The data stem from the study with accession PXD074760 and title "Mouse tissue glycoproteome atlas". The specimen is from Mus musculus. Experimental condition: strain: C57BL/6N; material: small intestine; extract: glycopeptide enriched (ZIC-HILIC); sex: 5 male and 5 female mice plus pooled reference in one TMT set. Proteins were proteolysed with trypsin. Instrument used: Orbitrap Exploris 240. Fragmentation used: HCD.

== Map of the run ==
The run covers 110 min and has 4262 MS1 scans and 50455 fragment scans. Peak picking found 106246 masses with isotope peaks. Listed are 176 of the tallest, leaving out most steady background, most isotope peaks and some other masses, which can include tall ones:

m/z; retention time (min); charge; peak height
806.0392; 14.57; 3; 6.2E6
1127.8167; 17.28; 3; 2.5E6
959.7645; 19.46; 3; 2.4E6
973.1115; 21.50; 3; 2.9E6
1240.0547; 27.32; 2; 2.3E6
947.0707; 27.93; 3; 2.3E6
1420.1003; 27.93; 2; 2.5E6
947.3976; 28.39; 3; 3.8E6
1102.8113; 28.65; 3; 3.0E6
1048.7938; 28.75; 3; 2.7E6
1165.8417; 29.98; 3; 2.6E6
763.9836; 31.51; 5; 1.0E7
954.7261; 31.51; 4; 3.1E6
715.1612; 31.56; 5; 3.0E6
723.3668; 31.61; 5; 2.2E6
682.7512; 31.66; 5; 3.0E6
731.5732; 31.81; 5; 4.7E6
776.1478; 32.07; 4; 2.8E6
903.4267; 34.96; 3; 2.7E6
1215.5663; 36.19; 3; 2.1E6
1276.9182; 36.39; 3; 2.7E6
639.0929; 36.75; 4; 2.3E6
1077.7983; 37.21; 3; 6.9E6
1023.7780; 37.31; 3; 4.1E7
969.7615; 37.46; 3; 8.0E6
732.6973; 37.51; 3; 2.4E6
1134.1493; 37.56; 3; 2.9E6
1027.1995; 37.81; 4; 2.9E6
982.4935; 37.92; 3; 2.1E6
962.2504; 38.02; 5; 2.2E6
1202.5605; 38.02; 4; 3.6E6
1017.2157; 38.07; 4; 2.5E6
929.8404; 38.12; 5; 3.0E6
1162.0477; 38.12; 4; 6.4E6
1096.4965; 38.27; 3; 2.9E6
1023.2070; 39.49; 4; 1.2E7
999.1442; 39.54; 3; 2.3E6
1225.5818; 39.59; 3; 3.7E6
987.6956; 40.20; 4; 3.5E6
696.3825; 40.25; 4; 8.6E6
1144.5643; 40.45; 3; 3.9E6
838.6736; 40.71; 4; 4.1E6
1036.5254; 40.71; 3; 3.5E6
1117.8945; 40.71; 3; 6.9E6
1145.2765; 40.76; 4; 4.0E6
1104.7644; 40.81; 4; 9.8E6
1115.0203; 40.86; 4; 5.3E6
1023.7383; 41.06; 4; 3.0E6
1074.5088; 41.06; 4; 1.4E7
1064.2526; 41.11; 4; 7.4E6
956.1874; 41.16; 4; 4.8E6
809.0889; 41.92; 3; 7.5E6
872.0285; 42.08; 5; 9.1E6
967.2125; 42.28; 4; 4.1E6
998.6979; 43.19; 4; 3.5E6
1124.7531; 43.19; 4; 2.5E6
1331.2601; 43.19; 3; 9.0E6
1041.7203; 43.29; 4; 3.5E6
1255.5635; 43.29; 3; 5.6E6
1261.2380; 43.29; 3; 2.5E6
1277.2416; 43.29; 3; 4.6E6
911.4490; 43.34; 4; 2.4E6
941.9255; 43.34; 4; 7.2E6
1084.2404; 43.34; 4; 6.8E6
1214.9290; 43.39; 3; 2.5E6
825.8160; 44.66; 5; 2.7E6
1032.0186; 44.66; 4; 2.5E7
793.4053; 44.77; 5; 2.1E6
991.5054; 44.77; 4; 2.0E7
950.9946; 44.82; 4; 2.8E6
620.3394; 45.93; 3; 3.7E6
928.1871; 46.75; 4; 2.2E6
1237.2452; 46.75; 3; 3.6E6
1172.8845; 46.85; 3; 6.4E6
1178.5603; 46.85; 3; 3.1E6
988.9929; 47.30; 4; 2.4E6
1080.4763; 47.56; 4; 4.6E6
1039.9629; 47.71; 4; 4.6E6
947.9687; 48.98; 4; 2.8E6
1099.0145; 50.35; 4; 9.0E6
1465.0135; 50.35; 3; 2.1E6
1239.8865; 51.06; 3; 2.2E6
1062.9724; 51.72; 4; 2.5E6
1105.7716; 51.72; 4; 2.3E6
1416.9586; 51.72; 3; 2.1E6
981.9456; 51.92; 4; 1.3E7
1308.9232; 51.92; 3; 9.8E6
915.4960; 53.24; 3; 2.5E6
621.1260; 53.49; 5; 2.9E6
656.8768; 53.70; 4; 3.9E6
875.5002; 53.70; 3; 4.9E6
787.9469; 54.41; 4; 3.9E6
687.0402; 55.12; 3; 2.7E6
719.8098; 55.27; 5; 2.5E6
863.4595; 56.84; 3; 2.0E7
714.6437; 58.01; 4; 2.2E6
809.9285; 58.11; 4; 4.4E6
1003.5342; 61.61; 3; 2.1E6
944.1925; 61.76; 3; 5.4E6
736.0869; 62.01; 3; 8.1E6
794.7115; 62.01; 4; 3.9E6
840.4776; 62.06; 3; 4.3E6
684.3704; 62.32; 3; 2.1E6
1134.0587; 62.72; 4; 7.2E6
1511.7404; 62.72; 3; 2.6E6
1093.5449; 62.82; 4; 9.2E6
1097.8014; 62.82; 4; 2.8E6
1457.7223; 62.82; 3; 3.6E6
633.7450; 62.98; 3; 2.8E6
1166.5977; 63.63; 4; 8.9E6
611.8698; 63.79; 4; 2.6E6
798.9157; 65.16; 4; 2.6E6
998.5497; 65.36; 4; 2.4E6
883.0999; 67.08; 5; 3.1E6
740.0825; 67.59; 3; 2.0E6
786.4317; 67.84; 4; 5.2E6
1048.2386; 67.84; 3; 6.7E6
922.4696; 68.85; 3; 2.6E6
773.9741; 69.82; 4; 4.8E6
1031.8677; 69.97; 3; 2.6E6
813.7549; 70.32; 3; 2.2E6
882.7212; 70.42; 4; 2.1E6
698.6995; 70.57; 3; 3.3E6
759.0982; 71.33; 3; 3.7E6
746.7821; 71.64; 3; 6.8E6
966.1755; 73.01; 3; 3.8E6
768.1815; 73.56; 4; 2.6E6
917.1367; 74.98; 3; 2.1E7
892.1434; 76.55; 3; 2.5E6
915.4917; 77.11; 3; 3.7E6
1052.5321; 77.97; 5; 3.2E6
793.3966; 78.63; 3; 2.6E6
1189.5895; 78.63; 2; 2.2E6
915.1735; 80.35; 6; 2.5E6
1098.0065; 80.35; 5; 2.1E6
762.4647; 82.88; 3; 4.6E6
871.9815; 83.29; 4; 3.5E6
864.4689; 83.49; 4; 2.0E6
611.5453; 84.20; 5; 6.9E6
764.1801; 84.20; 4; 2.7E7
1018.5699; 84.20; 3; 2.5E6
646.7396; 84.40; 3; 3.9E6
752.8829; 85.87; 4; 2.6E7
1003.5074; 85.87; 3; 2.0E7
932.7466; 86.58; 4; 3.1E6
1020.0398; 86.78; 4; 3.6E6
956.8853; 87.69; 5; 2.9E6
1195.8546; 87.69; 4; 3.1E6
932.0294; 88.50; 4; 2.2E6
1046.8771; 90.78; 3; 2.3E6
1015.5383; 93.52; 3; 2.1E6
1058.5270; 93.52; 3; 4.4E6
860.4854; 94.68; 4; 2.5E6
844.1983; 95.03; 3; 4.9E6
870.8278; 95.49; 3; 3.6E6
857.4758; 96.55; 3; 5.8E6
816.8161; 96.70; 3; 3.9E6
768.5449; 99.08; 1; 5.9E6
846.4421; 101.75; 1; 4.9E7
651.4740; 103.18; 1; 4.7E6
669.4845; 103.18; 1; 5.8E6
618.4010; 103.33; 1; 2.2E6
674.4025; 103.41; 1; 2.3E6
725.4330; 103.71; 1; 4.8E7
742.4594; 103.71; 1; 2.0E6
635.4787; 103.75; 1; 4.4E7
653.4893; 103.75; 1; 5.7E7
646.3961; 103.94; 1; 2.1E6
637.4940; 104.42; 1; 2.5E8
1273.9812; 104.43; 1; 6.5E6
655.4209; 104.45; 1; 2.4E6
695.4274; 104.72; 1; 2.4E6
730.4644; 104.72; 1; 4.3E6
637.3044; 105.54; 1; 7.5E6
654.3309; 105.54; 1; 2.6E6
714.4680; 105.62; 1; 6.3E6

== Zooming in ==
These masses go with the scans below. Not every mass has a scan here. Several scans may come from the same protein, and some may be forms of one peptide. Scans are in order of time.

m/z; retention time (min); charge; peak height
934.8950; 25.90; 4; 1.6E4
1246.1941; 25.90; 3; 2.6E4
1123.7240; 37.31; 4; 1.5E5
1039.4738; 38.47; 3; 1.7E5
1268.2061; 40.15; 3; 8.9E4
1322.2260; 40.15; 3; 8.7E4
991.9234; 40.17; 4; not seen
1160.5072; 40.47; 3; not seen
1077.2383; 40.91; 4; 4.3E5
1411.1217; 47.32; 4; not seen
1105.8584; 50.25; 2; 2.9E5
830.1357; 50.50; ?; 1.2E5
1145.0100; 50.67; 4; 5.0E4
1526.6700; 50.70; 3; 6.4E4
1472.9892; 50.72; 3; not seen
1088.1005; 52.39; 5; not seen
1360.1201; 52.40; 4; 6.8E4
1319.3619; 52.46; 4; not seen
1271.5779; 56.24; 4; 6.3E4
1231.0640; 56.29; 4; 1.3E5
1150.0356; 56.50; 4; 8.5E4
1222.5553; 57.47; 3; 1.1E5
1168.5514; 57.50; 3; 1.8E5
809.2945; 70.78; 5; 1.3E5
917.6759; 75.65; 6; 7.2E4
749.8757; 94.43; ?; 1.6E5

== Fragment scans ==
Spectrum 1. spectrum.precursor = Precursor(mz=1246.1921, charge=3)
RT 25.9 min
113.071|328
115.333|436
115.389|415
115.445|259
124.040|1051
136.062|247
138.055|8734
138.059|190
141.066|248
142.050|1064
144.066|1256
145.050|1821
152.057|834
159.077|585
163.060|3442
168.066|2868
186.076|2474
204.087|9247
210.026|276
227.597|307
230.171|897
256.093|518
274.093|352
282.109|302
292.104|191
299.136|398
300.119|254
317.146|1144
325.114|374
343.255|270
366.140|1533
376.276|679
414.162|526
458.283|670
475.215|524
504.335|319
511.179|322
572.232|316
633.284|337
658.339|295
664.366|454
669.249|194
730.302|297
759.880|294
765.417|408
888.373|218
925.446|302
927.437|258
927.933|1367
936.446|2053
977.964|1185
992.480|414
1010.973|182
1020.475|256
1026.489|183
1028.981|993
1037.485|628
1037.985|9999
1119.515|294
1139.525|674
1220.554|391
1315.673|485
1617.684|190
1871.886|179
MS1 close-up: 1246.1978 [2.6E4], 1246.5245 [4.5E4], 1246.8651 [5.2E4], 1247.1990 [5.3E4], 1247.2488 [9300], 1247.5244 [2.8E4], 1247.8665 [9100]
Call: [+229.1629]-LDC[+57.0215]NNTC[+57.0215]TC[+57.0215]QK[+229.1629] carrying about 1865 Da of N-glycan of unsettled composition 0.90
Peak identities:
138.055,oxonium HexNAc fragment
144.066,oxonium HexNAc fragment
168.066,oxonium HexNAc-2H2O
186.076,oxonium HexNAc-H2O
204.087,oxonium HexNAc
230.171,tag ion
343.255,b1
366.140,oxonium HexHexNAc
376.276,y1
458.283,b2
504.335,y2
664.366,y3
765.417,y4
925.446,y5
936.446,Y0++
1026.489,y6
1037.985,Y1++
1139.525,Y2++
1220.554,Y3++
1871.886,Y0

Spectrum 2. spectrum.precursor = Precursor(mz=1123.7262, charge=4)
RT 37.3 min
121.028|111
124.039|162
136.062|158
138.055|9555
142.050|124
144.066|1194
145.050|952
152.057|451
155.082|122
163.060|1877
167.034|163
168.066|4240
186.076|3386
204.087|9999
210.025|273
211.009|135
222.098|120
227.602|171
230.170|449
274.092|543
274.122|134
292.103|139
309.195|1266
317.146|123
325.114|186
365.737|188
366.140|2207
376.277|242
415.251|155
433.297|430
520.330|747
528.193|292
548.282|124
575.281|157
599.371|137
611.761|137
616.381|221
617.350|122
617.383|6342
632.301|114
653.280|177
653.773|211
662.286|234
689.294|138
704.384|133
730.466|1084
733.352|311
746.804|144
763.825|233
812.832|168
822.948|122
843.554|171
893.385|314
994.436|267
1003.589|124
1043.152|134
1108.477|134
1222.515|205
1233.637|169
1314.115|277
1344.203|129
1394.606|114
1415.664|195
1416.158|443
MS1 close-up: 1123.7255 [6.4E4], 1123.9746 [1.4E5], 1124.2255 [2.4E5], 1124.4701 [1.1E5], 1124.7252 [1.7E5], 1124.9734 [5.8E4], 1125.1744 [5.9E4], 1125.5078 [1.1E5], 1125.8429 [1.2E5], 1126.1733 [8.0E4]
Call: [+229.1629]-GQC[+57.0215]GTC[+57.0215]TNNTADDC[+57.0215]ILPSGK[+229.1629] carrying about 1865 Da of N-glycan of unsettled composition 0.90
Peak identities:
138.055,oxonium HexNAc fragment
144.066,oxonium HexNAc fragment
168.066,oxonium HexNAc-2H2O
186.076,oxonium HexNAc-H2O
204.087,oxonium HexNAc
230.170,tag ion
274.122,internal C[+57.0215]I
309.195,y4++
365.737,y5++
366.140,oxonium HexHexNAc
376.277,y1
415.251,b2
433.297,y2
520.330,y3
528.193,oxonium Hex2HexNAc
575.281,b3
599.371,y4-H2O
617.383,y4
632.301,b4
730.466,y5
733.352,b5
843.554,y6
893.385,b6
994.436,b7
1003.589,y7
1108.477,b8
1222.515,b9
1233.637,y9
1314.115,Y0++
1394.606,b11
1415.664,Y1++
1416.158,Y1++ 13C

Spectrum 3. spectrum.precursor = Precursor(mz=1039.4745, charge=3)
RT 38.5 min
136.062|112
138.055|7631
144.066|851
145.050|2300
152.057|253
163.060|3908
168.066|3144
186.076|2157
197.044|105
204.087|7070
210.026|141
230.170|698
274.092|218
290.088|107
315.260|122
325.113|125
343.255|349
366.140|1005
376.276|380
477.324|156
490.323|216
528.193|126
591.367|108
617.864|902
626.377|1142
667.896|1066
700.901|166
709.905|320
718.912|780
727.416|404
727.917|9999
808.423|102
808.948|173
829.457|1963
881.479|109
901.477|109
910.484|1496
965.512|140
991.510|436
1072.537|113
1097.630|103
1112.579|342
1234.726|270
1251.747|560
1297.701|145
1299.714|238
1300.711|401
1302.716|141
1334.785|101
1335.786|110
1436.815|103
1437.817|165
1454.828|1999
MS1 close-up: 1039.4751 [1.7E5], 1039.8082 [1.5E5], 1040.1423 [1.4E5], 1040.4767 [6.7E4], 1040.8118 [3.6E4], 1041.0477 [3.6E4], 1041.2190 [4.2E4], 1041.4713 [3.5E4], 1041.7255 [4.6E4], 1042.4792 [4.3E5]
Call: [+229.1629]-LFGNNTK[+229.1629] with an N-glycan of about 1865 Da, composition not settled 0.90
Peak identities:
138.055,oxonium HexNAc fragment
144.066,oxonium HexNAc fragment
168.066,oxonium HexNAc-2H2O
186.076,oxonium HexNAc-H2O
204.087,oxonium HexNAc
230.170,tag ion
315.260,a1
343.255,b1
366.140,oxonium HexHexNAc
376.276,y1
477.324,y2
490.323,b2
528.193,oxonium Hex2HexNAc
591.367,y3
626.377,Y0++
727.917,Y1++
829.457,Y2++
910.484,Y3++
991.510,Y4++
1072.537,Y5++
1251.747,Y0
1454.828,Y1

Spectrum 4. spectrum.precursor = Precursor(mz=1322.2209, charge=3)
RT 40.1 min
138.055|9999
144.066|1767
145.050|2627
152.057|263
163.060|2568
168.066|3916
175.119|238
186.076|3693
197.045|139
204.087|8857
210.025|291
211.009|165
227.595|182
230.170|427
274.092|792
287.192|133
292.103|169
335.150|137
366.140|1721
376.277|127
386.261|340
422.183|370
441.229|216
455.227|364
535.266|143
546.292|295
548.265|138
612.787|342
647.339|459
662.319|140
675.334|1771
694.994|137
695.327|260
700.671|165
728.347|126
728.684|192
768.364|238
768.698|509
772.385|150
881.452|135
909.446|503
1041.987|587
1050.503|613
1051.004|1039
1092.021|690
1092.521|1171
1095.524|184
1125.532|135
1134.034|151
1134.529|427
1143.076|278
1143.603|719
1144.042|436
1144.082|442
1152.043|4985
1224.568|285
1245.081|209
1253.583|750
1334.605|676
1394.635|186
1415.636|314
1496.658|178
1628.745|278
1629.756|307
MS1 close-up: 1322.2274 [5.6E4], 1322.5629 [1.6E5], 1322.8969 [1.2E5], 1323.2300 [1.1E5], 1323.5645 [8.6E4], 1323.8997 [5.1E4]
Call: [+229.1629]-GVC[+57.0215]EPHWEVQNISC[+57.0215]R carrying about 1865 Da of N-glycan of unsettled composition 0.90
Peak identities:
138.055,oxonium HexNAc fragment
144.066,oxonium HexNAc fragment
168.066,oxonium HexNAc-2H2O
175.119,y1
186.076,oxonium HexNAc-H2O
204.087,oxonium HexNAc
230.170,tag ion
287.192,b1
335.150,y2
366.140,oxonium HexHexNAc
386.261,b2
422.183,y3
455.227,b6++
535.266,y4
546.292,b3
548.265,b7++
612.787,b8++
647.339,a4
662.319,b9++
675.334,b4
700.671,Y0+++
768.364,Y1+++
768.698,Y1+++ 13C
772.385,b5
881.452,a6
909.446,b6
1050.503,Y0++
1051.004,Y0++ 13C
1095.524,b7
1152.043,Y1++
1224.568,b8
1253.583,Y2++
1334.605,Y3++
1415.636,Y4++
1496.658,Y5++

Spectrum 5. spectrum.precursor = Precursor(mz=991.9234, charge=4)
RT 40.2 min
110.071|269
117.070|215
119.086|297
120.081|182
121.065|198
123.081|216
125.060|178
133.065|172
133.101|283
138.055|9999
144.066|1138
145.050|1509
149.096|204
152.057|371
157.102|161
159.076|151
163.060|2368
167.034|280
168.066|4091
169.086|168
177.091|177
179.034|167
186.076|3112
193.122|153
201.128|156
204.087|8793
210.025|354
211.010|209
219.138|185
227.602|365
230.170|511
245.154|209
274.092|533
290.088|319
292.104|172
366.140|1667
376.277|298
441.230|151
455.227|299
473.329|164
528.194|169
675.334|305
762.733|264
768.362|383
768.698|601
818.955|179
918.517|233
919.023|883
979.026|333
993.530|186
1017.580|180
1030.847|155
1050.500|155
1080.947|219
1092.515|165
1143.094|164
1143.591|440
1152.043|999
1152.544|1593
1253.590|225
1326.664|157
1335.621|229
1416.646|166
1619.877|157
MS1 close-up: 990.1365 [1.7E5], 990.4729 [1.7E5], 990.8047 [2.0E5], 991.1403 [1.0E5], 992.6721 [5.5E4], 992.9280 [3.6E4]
Call: unassigned

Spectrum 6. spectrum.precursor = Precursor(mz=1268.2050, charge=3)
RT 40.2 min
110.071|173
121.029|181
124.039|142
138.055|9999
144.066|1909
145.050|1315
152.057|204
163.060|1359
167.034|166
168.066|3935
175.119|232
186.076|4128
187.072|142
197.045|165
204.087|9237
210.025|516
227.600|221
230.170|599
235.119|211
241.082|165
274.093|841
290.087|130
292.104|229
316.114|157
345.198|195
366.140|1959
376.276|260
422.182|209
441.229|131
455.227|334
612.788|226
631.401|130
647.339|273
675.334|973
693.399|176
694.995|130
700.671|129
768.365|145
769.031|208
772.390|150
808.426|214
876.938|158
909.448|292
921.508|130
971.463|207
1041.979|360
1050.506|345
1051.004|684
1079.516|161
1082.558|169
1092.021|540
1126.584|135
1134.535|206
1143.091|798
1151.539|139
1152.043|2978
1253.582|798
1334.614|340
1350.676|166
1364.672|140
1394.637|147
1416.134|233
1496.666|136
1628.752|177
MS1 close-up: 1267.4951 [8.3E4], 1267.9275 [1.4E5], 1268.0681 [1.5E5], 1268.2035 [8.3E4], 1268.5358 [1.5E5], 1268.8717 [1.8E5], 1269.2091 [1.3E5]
Call: [+229.1629]-GVC[+57.0215]EPHWEVQNISC[+57.0215]R plus an N-glycan near 1703 Da; its composition is open 0.90
Peak identities:
110.071,imm(H)
138.055,oxonium HexNAc fragment
144.066,oxonium HexNAc fragment
168.066,oxonium HexNAc-2H2O
175.119,y1
186.076,oxonium HexNAc-H2O
204.087,oxonium HexNAc
230.170,tag ion
235.119,internal PH
366.140,oxonium HexHexNAc
422.182,y3
455.227,b6++
612.788,b8++
647.339,a4
675.334,b4
700.671,Y0+++
768.365,Y1+++
772.390,b5
909.448,b6
1050.506,Y0++
1051.004,Y0++ 13C
1152.043,Y1++
1253.582,Y2++
1334.614,Y3++
1496.666,Y5++

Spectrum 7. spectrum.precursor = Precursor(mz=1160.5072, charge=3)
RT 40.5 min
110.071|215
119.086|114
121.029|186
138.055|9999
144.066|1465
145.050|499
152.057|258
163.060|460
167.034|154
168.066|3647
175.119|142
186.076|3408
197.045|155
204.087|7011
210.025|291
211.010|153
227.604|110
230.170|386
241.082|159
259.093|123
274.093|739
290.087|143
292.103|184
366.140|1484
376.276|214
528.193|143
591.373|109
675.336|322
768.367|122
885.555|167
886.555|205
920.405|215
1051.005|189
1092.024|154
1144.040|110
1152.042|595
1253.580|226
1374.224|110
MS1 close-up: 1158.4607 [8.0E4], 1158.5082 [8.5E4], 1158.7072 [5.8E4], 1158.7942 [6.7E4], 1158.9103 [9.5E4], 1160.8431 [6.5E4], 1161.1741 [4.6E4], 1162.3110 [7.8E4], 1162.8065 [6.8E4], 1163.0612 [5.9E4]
Call: not identified

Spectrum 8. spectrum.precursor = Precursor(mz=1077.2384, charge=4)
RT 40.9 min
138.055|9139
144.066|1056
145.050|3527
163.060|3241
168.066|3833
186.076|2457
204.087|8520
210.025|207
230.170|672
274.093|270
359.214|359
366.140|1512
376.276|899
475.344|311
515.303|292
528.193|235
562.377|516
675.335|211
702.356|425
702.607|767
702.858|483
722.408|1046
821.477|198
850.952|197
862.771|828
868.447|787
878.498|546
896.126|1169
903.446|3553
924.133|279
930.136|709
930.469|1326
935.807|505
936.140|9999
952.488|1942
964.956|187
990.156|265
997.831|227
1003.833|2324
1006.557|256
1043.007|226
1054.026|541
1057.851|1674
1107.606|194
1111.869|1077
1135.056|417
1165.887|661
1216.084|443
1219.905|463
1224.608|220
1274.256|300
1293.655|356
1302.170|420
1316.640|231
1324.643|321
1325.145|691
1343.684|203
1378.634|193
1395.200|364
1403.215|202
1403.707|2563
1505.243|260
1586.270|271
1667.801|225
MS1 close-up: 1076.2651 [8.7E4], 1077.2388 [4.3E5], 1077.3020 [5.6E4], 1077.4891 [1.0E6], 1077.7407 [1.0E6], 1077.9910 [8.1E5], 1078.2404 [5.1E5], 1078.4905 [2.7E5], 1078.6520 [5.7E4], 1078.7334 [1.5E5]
Call: [+229.1629]-EGVC[+57.0215]IDWRN[+1702.5813]HTQGVC[+57.0215]SVK[+229.1629] 0.90
Peak identities:
138.055,oxonium HexNAc fragment
144.066,oxonium HexNAc fragment
168.066,oxonium HexNAc-2H2O
186.076,oxonium HexNAc-H2O
204.087,oxonium HexNAc
230.170,tag ion
359.214,b1
366.140,oxonium HexHexNAc
376.276,y1
475.344,y2
515.303,b3
528.193,oxonium Hex2HexNAc
562.377,y3
675.335,b4
702.356,Y1++++
702.607,Y1++++ 13C
702.858,Y1++++ 13C2
722.408,y4
821.477,y5
850.952,y12++
868.447,Y0+++
878.498,y6
903.446,b6
936.140,Y1+++
1003.833,Y2+++
1006.557,y7
1057.851,Y3+++
1107.606,y8
1111.869,Y4+++
1165.887,Y5+++
1302.170,Y0++
1403.707,Y1++
1505.243,Y2++
1586.270,Y3++

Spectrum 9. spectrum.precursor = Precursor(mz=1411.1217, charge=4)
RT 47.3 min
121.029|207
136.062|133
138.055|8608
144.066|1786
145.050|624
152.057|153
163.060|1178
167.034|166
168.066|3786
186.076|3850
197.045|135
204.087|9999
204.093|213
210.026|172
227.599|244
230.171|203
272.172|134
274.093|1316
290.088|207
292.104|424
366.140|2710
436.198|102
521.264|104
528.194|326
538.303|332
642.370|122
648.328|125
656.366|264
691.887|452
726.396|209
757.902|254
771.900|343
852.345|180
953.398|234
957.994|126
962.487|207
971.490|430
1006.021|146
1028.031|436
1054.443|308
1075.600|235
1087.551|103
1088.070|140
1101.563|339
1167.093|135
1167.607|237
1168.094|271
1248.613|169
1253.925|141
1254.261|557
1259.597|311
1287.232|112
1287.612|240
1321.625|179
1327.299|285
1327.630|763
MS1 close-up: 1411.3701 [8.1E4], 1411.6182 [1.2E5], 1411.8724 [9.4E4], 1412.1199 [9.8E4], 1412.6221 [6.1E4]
Call: [+229.1629]-VC[+57.0215]NK[+229.1629]DVHAC[+57.0215]PSSQIFMYNLTTC[+57.0215]QQTC[+57.0215]R with an N-glycan of about 1865 Da, composition not settled 0.90
Peak identities:
138.055,oxonium HexNAc fragment
144.066,oxonium HexNAc fragment
168.066,oxonium HexNAc-2H2O
186.076,oxonium HexNAc-H2O
204.087,oxonium HexNAc
230.171,tag ion
366.140,oxonium HexHexNAc
436.198,y3
528.194,oxonium Hex2HexNAc
538.303,b5++
656.366,b7++
691.887,b8++
771.900,b9++
852.345,y6
953.398,y7
962.487,b13-H2O++
971.490,b13++
1028.031,b14++
1054.443,y8
1075.600,b5
1101.563,b15++
1167.093,b16++
1248.613,b17++
1259.597,Y0+++
1327.299,Y1+++
1327.630,Y1+++ 13C

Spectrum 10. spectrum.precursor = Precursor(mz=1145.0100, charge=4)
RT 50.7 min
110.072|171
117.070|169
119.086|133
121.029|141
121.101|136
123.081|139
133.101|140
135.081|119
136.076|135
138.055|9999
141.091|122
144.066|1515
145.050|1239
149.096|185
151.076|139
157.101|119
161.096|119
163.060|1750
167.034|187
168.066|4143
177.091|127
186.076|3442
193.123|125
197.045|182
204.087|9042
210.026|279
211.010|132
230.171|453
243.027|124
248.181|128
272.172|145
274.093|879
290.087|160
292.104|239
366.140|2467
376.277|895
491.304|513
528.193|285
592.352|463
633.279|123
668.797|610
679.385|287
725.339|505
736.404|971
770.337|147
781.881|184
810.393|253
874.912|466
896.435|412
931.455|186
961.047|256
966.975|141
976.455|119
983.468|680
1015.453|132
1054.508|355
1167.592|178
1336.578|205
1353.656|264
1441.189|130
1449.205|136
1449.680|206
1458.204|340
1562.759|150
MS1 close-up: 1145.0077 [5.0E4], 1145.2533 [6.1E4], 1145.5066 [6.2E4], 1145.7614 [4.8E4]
Call: not identified

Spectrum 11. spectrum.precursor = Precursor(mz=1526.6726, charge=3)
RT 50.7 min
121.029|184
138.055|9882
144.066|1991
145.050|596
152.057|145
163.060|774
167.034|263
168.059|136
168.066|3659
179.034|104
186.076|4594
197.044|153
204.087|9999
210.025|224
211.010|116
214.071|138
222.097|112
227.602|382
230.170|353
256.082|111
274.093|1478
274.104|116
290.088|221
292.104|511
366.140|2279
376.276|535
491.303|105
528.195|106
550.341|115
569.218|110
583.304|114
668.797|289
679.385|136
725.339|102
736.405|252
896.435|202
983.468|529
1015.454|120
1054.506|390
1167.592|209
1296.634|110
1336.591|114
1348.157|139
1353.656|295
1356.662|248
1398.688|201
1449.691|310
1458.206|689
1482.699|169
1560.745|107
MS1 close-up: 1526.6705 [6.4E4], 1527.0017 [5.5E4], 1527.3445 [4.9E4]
Call: [+229.1629]-SEHNDSYALLGELASC[+57.0215]GSTDK[+229.1629] with an N-glycan of about 1865 Da, composition not settled, taking the precursor as the M+1 isotope peak 0.90
Peak identities:
138.055,oxonium HexNAc fragment
144.066,oxonium HexNAc fragment
168.066,oxonium HexNAc-2H2O
186.076,oxonium HexNAc-H2O
204.087,oxonium HexNAc
230.170,tag ion
366.140,oxonium HexHexNAc
376.276,y1
491.303,y2
528.195,oxonium Hex2HexNAc
583.304,b3
679.385,y4
736.405,y5
896.435,y6
983.468,y7
1054.506,y8
1167.592,y9
1296.634,y10
1353.656,y11
1356.662,Y0++
1398.688,b11-H2O
1458.206,Y1++

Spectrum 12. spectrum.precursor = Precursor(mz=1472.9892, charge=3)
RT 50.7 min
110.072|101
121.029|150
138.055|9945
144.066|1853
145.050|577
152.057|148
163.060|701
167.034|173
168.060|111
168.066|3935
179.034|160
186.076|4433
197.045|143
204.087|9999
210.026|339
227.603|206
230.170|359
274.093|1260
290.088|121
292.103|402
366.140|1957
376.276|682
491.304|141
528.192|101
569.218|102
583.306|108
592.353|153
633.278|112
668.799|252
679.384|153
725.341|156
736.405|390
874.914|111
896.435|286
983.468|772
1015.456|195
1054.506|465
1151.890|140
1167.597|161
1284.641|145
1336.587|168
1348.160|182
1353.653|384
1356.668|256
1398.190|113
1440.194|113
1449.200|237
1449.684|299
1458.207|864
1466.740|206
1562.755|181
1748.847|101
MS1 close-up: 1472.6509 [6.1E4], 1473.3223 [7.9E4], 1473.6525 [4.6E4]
Call: [+229.1629]-SEHNDSYALLGELASC[+57.0215]GSTDK[+229.1629] with an N-glycan of about 1705 Da, composition not settled 0.90
Peak identities:
110.072,imm(H)
138.055,oxonium HexNAc fragment
144.066,oxonium HexNAc fragment
168.066,oxonium HexNAc-2H2O
186.076,oxonium HexNAc-H2O
204.087,oxonium HexNAc
230.170,tag ion
366.140,oxonium HexHexNAc
376.276,y1
491.304,y2
528.192,oxonium Hex2HexNAc
583.306,b3
592.353,y3
679.384,y4
736.405,y5
896.435,y6
983.468,y7
1054.506,y8
1167.597,y9
1353.653,y11
1356.668,Y0++
1458.207,Y1++
1466.740,y12

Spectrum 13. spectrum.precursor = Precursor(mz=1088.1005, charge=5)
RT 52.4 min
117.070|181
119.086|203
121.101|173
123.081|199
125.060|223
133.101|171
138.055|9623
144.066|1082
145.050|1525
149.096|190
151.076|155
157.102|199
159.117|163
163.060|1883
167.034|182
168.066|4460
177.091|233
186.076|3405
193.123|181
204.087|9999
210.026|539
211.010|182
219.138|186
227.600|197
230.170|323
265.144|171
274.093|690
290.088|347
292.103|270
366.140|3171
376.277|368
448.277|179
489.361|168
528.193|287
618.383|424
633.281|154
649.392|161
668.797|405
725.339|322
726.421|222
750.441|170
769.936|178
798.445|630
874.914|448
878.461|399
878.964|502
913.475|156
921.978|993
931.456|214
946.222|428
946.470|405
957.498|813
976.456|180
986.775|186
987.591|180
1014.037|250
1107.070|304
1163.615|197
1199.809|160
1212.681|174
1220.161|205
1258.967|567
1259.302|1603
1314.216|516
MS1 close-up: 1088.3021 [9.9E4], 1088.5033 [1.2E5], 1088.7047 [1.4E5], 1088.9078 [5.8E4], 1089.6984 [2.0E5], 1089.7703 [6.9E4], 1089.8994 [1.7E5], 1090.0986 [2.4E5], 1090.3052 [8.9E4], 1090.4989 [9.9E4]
Call: no peptide assigned

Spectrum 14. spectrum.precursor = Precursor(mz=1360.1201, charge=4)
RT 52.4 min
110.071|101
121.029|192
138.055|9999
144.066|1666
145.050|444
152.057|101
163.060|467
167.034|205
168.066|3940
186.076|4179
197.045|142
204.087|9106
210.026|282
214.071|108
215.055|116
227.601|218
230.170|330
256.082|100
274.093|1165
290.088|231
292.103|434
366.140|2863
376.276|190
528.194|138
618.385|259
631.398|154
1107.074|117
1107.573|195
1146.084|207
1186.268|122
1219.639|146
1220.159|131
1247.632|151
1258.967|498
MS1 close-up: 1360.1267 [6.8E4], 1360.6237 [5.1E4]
Call: not identified

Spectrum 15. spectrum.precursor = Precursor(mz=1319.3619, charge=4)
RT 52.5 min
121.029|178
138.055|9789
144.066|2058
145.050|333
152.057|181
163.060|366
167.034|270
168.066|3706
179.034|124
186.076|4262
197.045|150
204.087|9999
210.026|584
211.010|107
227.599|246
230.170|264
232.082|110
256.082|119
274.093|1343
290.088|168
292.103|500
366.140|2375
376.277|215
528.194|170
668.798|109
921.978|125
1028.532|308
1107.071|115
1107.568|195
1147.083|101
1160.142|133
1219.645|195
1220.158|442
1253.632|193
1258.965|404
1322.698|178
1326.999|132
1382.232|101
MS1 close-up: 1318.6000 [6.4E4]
Call: no reliable match

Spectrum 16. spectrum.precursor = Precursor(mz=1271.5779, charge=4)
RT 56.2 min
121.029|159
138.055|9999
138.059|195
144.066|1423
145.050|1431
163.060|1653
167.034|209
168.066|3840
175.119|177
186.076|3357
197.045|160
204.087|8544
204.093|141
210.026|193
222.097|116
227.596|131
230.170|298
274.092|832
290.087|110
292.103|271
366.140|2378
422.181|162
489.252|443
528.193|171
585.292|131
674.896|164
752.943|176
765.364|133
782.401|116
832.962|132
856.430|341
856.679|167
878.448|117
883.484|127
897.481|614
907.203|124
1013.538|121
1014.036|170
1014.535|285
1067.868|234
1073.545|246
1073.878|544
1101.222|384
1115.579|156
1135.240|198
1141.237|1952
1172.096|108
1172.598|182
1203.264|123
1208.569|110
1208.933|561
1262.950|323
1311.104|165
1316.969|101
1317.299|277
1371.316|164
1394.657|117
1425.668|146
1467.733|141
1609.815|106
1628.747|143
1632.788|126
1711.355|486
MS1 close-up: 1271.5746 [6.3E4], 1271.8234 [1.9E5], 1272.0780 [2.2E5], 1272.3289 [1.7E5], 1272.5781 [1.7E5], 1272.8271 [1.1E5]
Call: [+229.1629]-SGDFELIK[+229.1629]GVC[+57.0215]EPHWEVQNISC[+57.0215]R plus an N-glycan near 1865 Da; its composition is open 0.90
Peak identities:
138.055,oxonium HexNAc fragment
144.066,oxonium HexNAc fragment
168.066,oxonium HexNAc-2H2O
175.119,y1
186.076,oxonium HexNAc-H2O
204.087,oxonium HexNAc
230.170,tag ion
366.140,oxonium HexHexNAc
422.181,y3
489.252,b3
528.193,oxonium Hex2HexNAc
674.896,b8++
752.943,b10++
765.364,b5
832.962,b11++
878.448,b6
897.481,b12++
1014.535,b14++
1073.545,Y0+++
1073.878,Y0+++ 13C
1141.237,Y1+++
1172.096,b16++
1172.598,b16++ 13C
1208.933,Y2+++
1262.950,Y3+++
1316.969,Y4+++
1317.299,Y4+++ 13C
1425.668,y11
1609.815,Y0++
1711.355,Y1++

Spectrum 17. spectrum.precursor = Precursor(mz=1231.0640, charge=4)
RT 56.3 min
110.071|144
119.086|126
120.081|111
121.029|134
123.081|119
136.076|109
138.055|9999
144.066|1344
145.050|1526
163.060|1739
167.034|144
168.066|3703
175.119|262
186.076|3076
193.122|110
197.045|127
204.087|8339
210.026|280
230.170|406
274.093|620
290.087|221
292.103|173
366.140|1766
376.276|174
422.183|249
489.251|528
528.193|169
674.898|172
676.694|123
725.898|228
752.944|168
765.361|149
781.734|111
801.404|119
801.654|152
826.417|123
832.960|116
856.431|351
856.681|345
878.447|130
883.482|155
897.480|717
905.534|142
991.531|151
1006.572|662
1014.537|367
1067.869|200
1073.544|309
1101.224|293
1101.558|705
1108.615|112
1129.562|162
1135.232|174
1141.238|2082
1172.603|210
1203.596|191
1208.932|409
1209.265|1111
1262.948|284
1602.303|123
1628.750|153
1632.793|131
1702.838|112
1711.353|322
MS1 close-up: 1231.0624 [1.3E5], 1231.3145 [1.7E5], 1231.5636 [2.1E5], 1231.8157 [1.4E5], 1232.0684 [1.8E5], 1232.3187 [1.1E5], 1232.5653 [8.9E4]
Call: [+229.1629]-SGDFELIK[+229.1629]GVC[+57.0215]EPHWEVQNISC[+57.0215]R with an N-glycan of about 1703 Da, composition not settled 0.90
Peak identities:
110.071,imm(H)
120.081,imm(F)
138.055,oxonium HexNAc fragment
144.066,oxonium HexNAc fragment
168.066,oxonium HexNAc-2H2O
175.119,y1
186.076,oxonium HexNAc-H2O
204.087,oxonium HexNAc
230.170,tag ion
366.140,oxonium HexHexNAc
422.183,y3
489.251,b3
528.193,oxonium Hex2HexNAc
674.898,b8++
676.694,b14+++
752.944,b10++
765.361,b5
781.734,b16+++
832.960,b11++
878.447,b6
897.480,b12++
991.531,b7
1014.537,b14++
1073.544,Y0+++
1141.238,Y1+++
1208.932,Y2+++
1209.265,Y2+++ 13C
1262.948,Y3+++
1711.353,Y1++

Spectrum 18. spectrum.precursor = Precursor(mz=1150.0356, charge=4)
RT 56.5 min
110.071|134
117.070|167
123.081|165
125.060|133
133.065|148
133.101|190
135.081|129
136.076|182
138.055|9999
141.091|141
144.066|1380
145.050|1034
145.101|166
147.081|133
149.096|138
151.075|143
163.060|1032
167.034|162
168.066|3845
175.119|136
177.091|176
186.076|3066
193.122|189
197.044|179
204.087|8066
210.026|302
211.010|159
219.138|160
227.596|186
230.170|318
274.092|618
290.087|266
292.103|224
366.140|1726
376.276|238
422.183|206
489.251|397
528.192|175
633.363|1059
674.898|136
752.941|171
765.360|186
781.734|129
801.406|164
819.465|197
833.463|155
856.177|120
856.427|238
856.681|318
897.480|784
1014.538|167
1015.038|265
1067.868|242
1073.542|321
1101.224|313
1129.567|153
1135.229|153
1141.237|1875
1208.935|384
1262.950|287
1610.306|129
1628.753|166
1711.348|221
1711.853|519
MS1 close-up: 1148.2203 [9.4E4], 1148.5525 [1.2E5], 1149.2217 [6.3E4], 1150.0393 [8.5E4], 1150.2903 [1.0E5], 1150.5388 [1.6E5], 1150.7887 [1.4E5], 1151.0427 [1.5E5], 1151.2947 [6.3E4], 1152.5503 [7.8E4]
Call: [+229.1629]-SGDFELIK[+229.1629]GVC[+57.0215]EPHWEVQNISC[+57.0215]R plus an N-glycan near 1379 Da; its composition is open 0.90
Peak identities:
110.071,imm(H)
138.055,oxonium HexNAc fragment
144.066,oxonium HexNAc fragment
168.066,oxonium HexNAc-2H2O
175.119,y1
186.076,oxonium HexNAc-H2O
204.087,oxonium HexNAc
230.170,tag ion
366.140,oxonium HexHexNAc
422.183,y3
489.251,b3
528.192,oxonium Hex2HexNAc
674.898,b8++
752.941,b10++
765.360,b5
781.734,b16+++
856.177,Y1++++
856.427,Y1++++ 13C
856.681,Y1++++ 13C2
897.480,b12++
1014.538,b14++
1015.038,b14++ 13C
1073.542,Y0+++
1141.237,Y1+++
1208.935,Y2+++
1262.950,Y3+++
1711.348,Y1++
1711.853,Y1++ 13C

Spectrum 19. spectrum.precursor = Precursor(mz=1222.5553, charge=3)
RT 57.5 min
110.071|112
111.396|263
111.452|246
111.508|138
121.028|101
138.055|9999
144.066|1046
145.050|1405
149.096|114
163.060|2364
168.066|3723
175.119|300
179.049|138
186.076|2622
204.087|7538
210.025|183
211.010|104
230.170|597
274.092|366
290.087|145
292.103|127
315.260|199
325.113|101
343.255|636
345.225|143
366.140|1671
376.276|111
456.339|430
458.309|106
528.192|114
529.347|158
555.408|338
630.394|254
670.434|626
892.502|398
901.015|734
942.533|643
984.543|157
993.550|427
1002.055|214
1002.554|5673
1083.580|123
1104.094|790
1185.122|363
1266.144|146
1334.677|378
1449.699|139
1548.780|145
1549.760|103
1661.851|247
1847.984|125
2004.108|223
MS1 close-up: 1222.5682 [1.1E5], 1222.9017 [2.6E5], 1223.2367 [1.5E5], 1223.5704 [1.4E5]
Call: [+229.1629]-ILVDC[+57.0215]NNLTALAVR with an N-glycan of about 1865 Da, composition not settled 0.90
Peak identities:
138.055,oxonium HexNAc fragment
144.066,oxonium HexNAc fragment
168.066,oxonium HexNAc-2H2O
175.119,y1
186.076,oxonium HexNAc-H2O
204.087,oxonium HexNAc
230.170,tag ion
315.260,a1
343.255,b1
345.225,y3
366.140,oxonium HexHexNAc
456.339,b2
458.309,y4
528.192,oxonium Hex2HexNAc
529.347,y5
555.408,b3
630.394,y6
670.434,b4
901.015,Y0++
1002.554,Y1++
1104.094,Y2++
1185.122,Y3++
1266.144,Y4++
2004.108,Y1

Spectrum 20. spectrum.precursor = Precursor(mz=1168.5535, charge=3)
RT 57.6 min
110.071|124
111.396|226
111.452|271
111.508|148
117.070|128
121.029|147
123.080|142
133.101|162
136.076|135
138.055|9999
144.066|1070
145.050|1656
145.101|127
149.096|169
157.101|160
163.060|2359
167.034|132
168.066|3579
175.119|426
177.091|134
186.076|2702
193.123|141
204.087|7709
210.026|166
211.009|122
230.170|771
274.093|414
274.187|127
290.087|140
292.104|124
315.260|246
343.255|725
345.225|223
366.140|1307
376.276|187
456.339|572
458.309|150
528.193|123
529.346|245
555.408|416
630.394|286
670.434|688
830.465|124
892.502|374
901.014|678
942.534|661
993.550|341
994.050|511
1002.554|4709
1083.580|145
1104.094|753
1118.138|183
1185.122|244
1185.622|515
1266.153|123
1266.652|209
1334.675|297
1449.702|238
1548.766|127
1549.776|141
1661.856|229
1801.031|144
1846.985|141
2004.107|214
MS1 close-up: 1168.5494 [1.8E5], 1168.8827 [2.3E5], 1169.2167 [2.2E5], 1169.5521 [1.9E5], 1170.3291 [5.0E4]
Call: [+229.1629]-ILVDC[+57.0215]NNLTALAVR carrying about 1703 Da of N-glycan of unsettled composition 0.90
Peak identities:
138.055,oxonium HexNAc fragment
144.066,oxonium HexNAc fragment
168.066,oxonium HexNAc-2H2O
175.119,y1
186.076,oxonium HexNAc-H2O
204.087,oxonium HexNAc
230.170,tag ion
274.187,y2
315.260,a1
343.255,b1
345.225,y3
366.140,oxonium HexHexNAc
456.339,b2
458.309,y4
528.193,oxonium Hex2HexNAc
529.346,y5
555.408,b3
630.394,y6
670.434,b4
830.465,b5
901.014,Y0++
1002.554,Y1++
1104.094,Y2++
1185.122,Y3++
1185.622,Y3++ 13C
1266.153,Y4++
1266.652,Y4++ 13C
1801.031,Y0
2004.107,Y1

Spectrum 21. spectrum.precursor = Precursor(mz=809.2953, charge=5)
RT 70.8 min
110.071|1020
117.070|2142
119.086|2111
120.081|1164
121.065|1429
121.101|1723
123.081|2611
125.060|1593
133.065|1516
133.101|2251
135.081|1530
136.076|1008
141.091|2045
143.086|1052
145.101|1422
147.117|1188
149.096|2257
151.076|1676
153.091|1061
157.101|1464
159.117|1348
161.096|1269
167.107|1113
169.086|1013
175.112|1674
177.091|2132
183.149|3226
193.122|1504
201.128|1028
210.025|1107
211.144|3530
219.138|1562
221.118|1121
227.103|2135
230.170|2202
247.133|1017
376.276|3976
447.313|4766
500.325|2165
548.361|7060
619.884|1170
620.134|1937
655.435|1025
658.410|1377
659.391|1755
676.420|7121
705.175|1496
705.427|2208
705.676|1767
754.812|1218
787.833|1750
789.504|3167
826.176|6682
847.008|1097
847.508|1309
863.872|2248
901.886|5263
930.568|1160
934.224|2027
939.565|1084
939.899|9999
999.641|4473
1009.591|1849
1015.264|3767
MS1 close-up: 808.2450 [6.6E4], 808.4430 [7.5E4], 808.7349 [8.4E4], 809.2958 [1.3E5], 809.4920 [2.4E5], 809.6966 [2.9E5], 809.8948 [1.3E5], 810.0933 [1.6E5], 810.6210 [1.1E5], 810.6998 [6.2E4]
Call: [+229.1629]-IAIQHLDK[+229.1629]ISDK[+229.1629]VLVDINNPEPLIQTAK[+229.1629] 0.99
Peak identities:
110.071,imm(H)
183.149,internal PL-CO
211.144,internal PL
227.103,internal PE
230.170,tag ion
376.276,y1
447.313,y2
500.325,y7++
548.361,y3
655.435,b4
658.410,y4-H2O
659.391,y4-NH3
676.420,y4
754.812,b14+++
787.833,b15+++
789.504,y5
826.176,b16+++
847.008,b11++
847.508,b11++ 13C
863.872,b17+++
901.886,b18+++
939.899,b19+++
999.641,y7
1015.264,b21+++

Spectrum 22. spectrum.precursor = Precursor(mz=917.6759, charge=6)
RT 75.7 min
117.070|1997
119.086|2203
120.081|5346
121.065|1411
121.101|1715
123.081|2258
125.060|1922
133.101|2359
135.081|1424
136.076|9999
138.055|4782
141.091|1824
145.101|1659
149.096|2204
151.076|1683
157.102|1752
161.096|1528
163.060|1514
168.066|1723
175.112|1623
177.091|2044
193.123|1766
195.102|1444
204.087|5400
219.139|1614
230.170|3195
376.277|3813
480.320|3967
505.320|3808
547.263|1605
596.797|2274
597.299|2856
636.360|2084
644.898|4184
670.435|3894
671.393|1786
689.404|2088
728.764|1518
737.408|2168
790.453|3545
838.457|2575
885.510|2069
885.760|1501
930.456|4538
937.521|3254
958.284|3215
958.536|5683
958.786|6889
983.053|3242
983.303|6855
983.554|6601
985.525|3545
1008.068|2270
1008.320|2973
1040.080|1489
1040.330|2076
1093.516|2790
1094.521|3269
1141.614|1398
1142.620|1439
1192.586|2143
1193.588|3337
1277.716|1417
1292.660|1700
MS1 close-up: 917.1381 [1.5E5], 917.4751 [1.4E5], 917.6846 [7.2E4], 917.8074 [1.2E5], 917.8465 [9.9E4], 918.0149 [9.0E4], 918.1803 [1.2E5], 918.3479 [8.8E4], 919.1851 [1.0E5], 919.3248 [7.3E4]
Call: unidentified
Part of the spectrum fits: [+229.1629]-WGEAGAEYVVESTGVFTTMEK[+229.1629] (3+, m/z 917.14): y1 376.277, y2 505.320, y3 636.360, y4 737.408, y5 838.457, b7 930.456, y6 985.525, b8 1093.516, y8 1141.614, b9 1192.586

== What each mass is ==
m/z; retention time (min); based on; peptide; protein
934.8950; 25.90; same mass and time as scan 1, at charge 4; [+229.1629]-LDC[+57.0215]NNTC[+57.0215]TC[+57.0215]QK[+229.1629] with an N-glycan of about 1865 Da, composition not settled; Muc2
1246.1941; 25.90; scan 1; [+229.1629]-LDC[+57.0215]NNTC[+57.0215]TC[+57.0215]QK[+229.1629] carrying about 1865 Da of N-glycan of unsettled composition; Muc2
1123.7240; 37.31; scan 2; [+229.1629]-GQC[+57.0215]GTC[+57.0215]TNNTADDC[+57.0215]ILPSGK[+229.1629] plus an N-glycan near 1865 Da; its composition is open; Muc2
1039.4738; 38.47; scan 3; [+229.1629]-LFGNNTK[+229.1629], glycosylated (about 1865 Da of glycan, composition uncertain); Muc2
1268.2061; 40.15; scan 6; [+229.1629]-GVC[+57.0215]EPHWEVQNISC[+57.0215]R, glycosylated (about 1703 Da of glycan, composition uncertain); Muc2
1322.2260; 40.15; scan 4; [+229.1629]-GVC[+57.0215]EPHWEVQNISC[+57.0215]R carrying about 1865 Da of N-glycan of unsettled composition; Muc2
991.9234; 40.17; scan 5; unlabelled; -
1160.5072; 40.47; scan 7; unlabelled; -
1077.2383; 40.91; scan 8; [+229.1629]-EGVC[+57.0215]IDWRN[+1702.5813]HTQGVC[+57.0215]SVK[+229.1629]; Muc2
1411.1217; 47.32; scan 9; [+229.1629]-VC[+57.0215]NK[+229.1629]DVHAC[+57.0215]PSSQIFMYNLTTC[+57.0215]QQTC[+57.0215]R carrying about 1865 Da of N-glycan of unsettled composition; Muc2
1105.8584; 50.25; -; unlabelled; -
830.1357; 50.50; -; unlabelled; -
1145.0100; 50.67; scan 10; unlabelled; -
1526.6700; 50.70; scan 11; [+229.1629]-SEHNDSYALLGELASC[+57.0215]GSTDK[+229.1629], glycosylated (about 1865 Da of glycan, composition uncertain), taking the precursor as the M+1 isotope peak; Muc2
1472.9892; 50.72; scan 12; [+229.1629]-SEHNDSYALLGELASC[+57.0215]GSTDK[+229.1629] plus an N-glycan near 1705 Da; its composition is open; Muc2
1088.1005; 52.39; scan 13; unlabelled; -
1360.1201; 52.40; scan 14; unlabelled; -
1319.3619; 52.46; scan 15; unlabelled; -
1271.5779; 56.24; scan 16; [+229.1629]-SGDFELIK[+229.1629]GVC[+57.0215]EPHWEVQNISC[+57.0215]R carrying about 1865 Da of N-glycan of unsettled composition; Muc2
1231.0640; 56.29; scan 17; [+229.1629]-SGDFELIK[+229.1629]GVC[+57.0215]EPHWEVQNISC[+57.0215]R with an N-glycan of about 1703 Da, composition not settled; Muc2
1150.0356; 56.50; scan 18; [+229.1629]-SGDFELIK[+229.1629]GVC[+57.0215]EPHWEVQNISC[+57.0215]R plus an N-glycan near 1379 Da; its composition is open; Muc2
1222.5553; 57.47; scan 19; [+229.1629]-ILVDC[+57.0215]NNLTALAVR, glycosylated (about 1865 Da of glycan, composition uncertain); Muc2
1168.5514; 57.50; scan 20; [+229.1629]-ILVDC[+57.0215]NNLTALAVR, glycosylated (about 1703 Da of glycan, composition uncertain); Muc2
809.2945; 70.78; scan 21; [+229.1629]-IAIQHLDK[+229.1629]ISDK[+229.1629]VLVDINNPEPLIQTAK[+229.1629]; Cct5
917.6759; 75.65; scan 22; unlabelled; -
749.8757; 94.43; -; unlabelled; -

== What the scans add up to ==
- Scans 1, 2, 3, 4, 6, 8, 9, 11, 12, 16, 17, 18, 19 and 20: 9 peptides of Mucin-2 (Muc2, Q80Z19). These scans cover residues 418-438, 651-677, 762-775, 835-845, 2892-2914, 4014-4040 and 4141-4158 of its 4576 residues.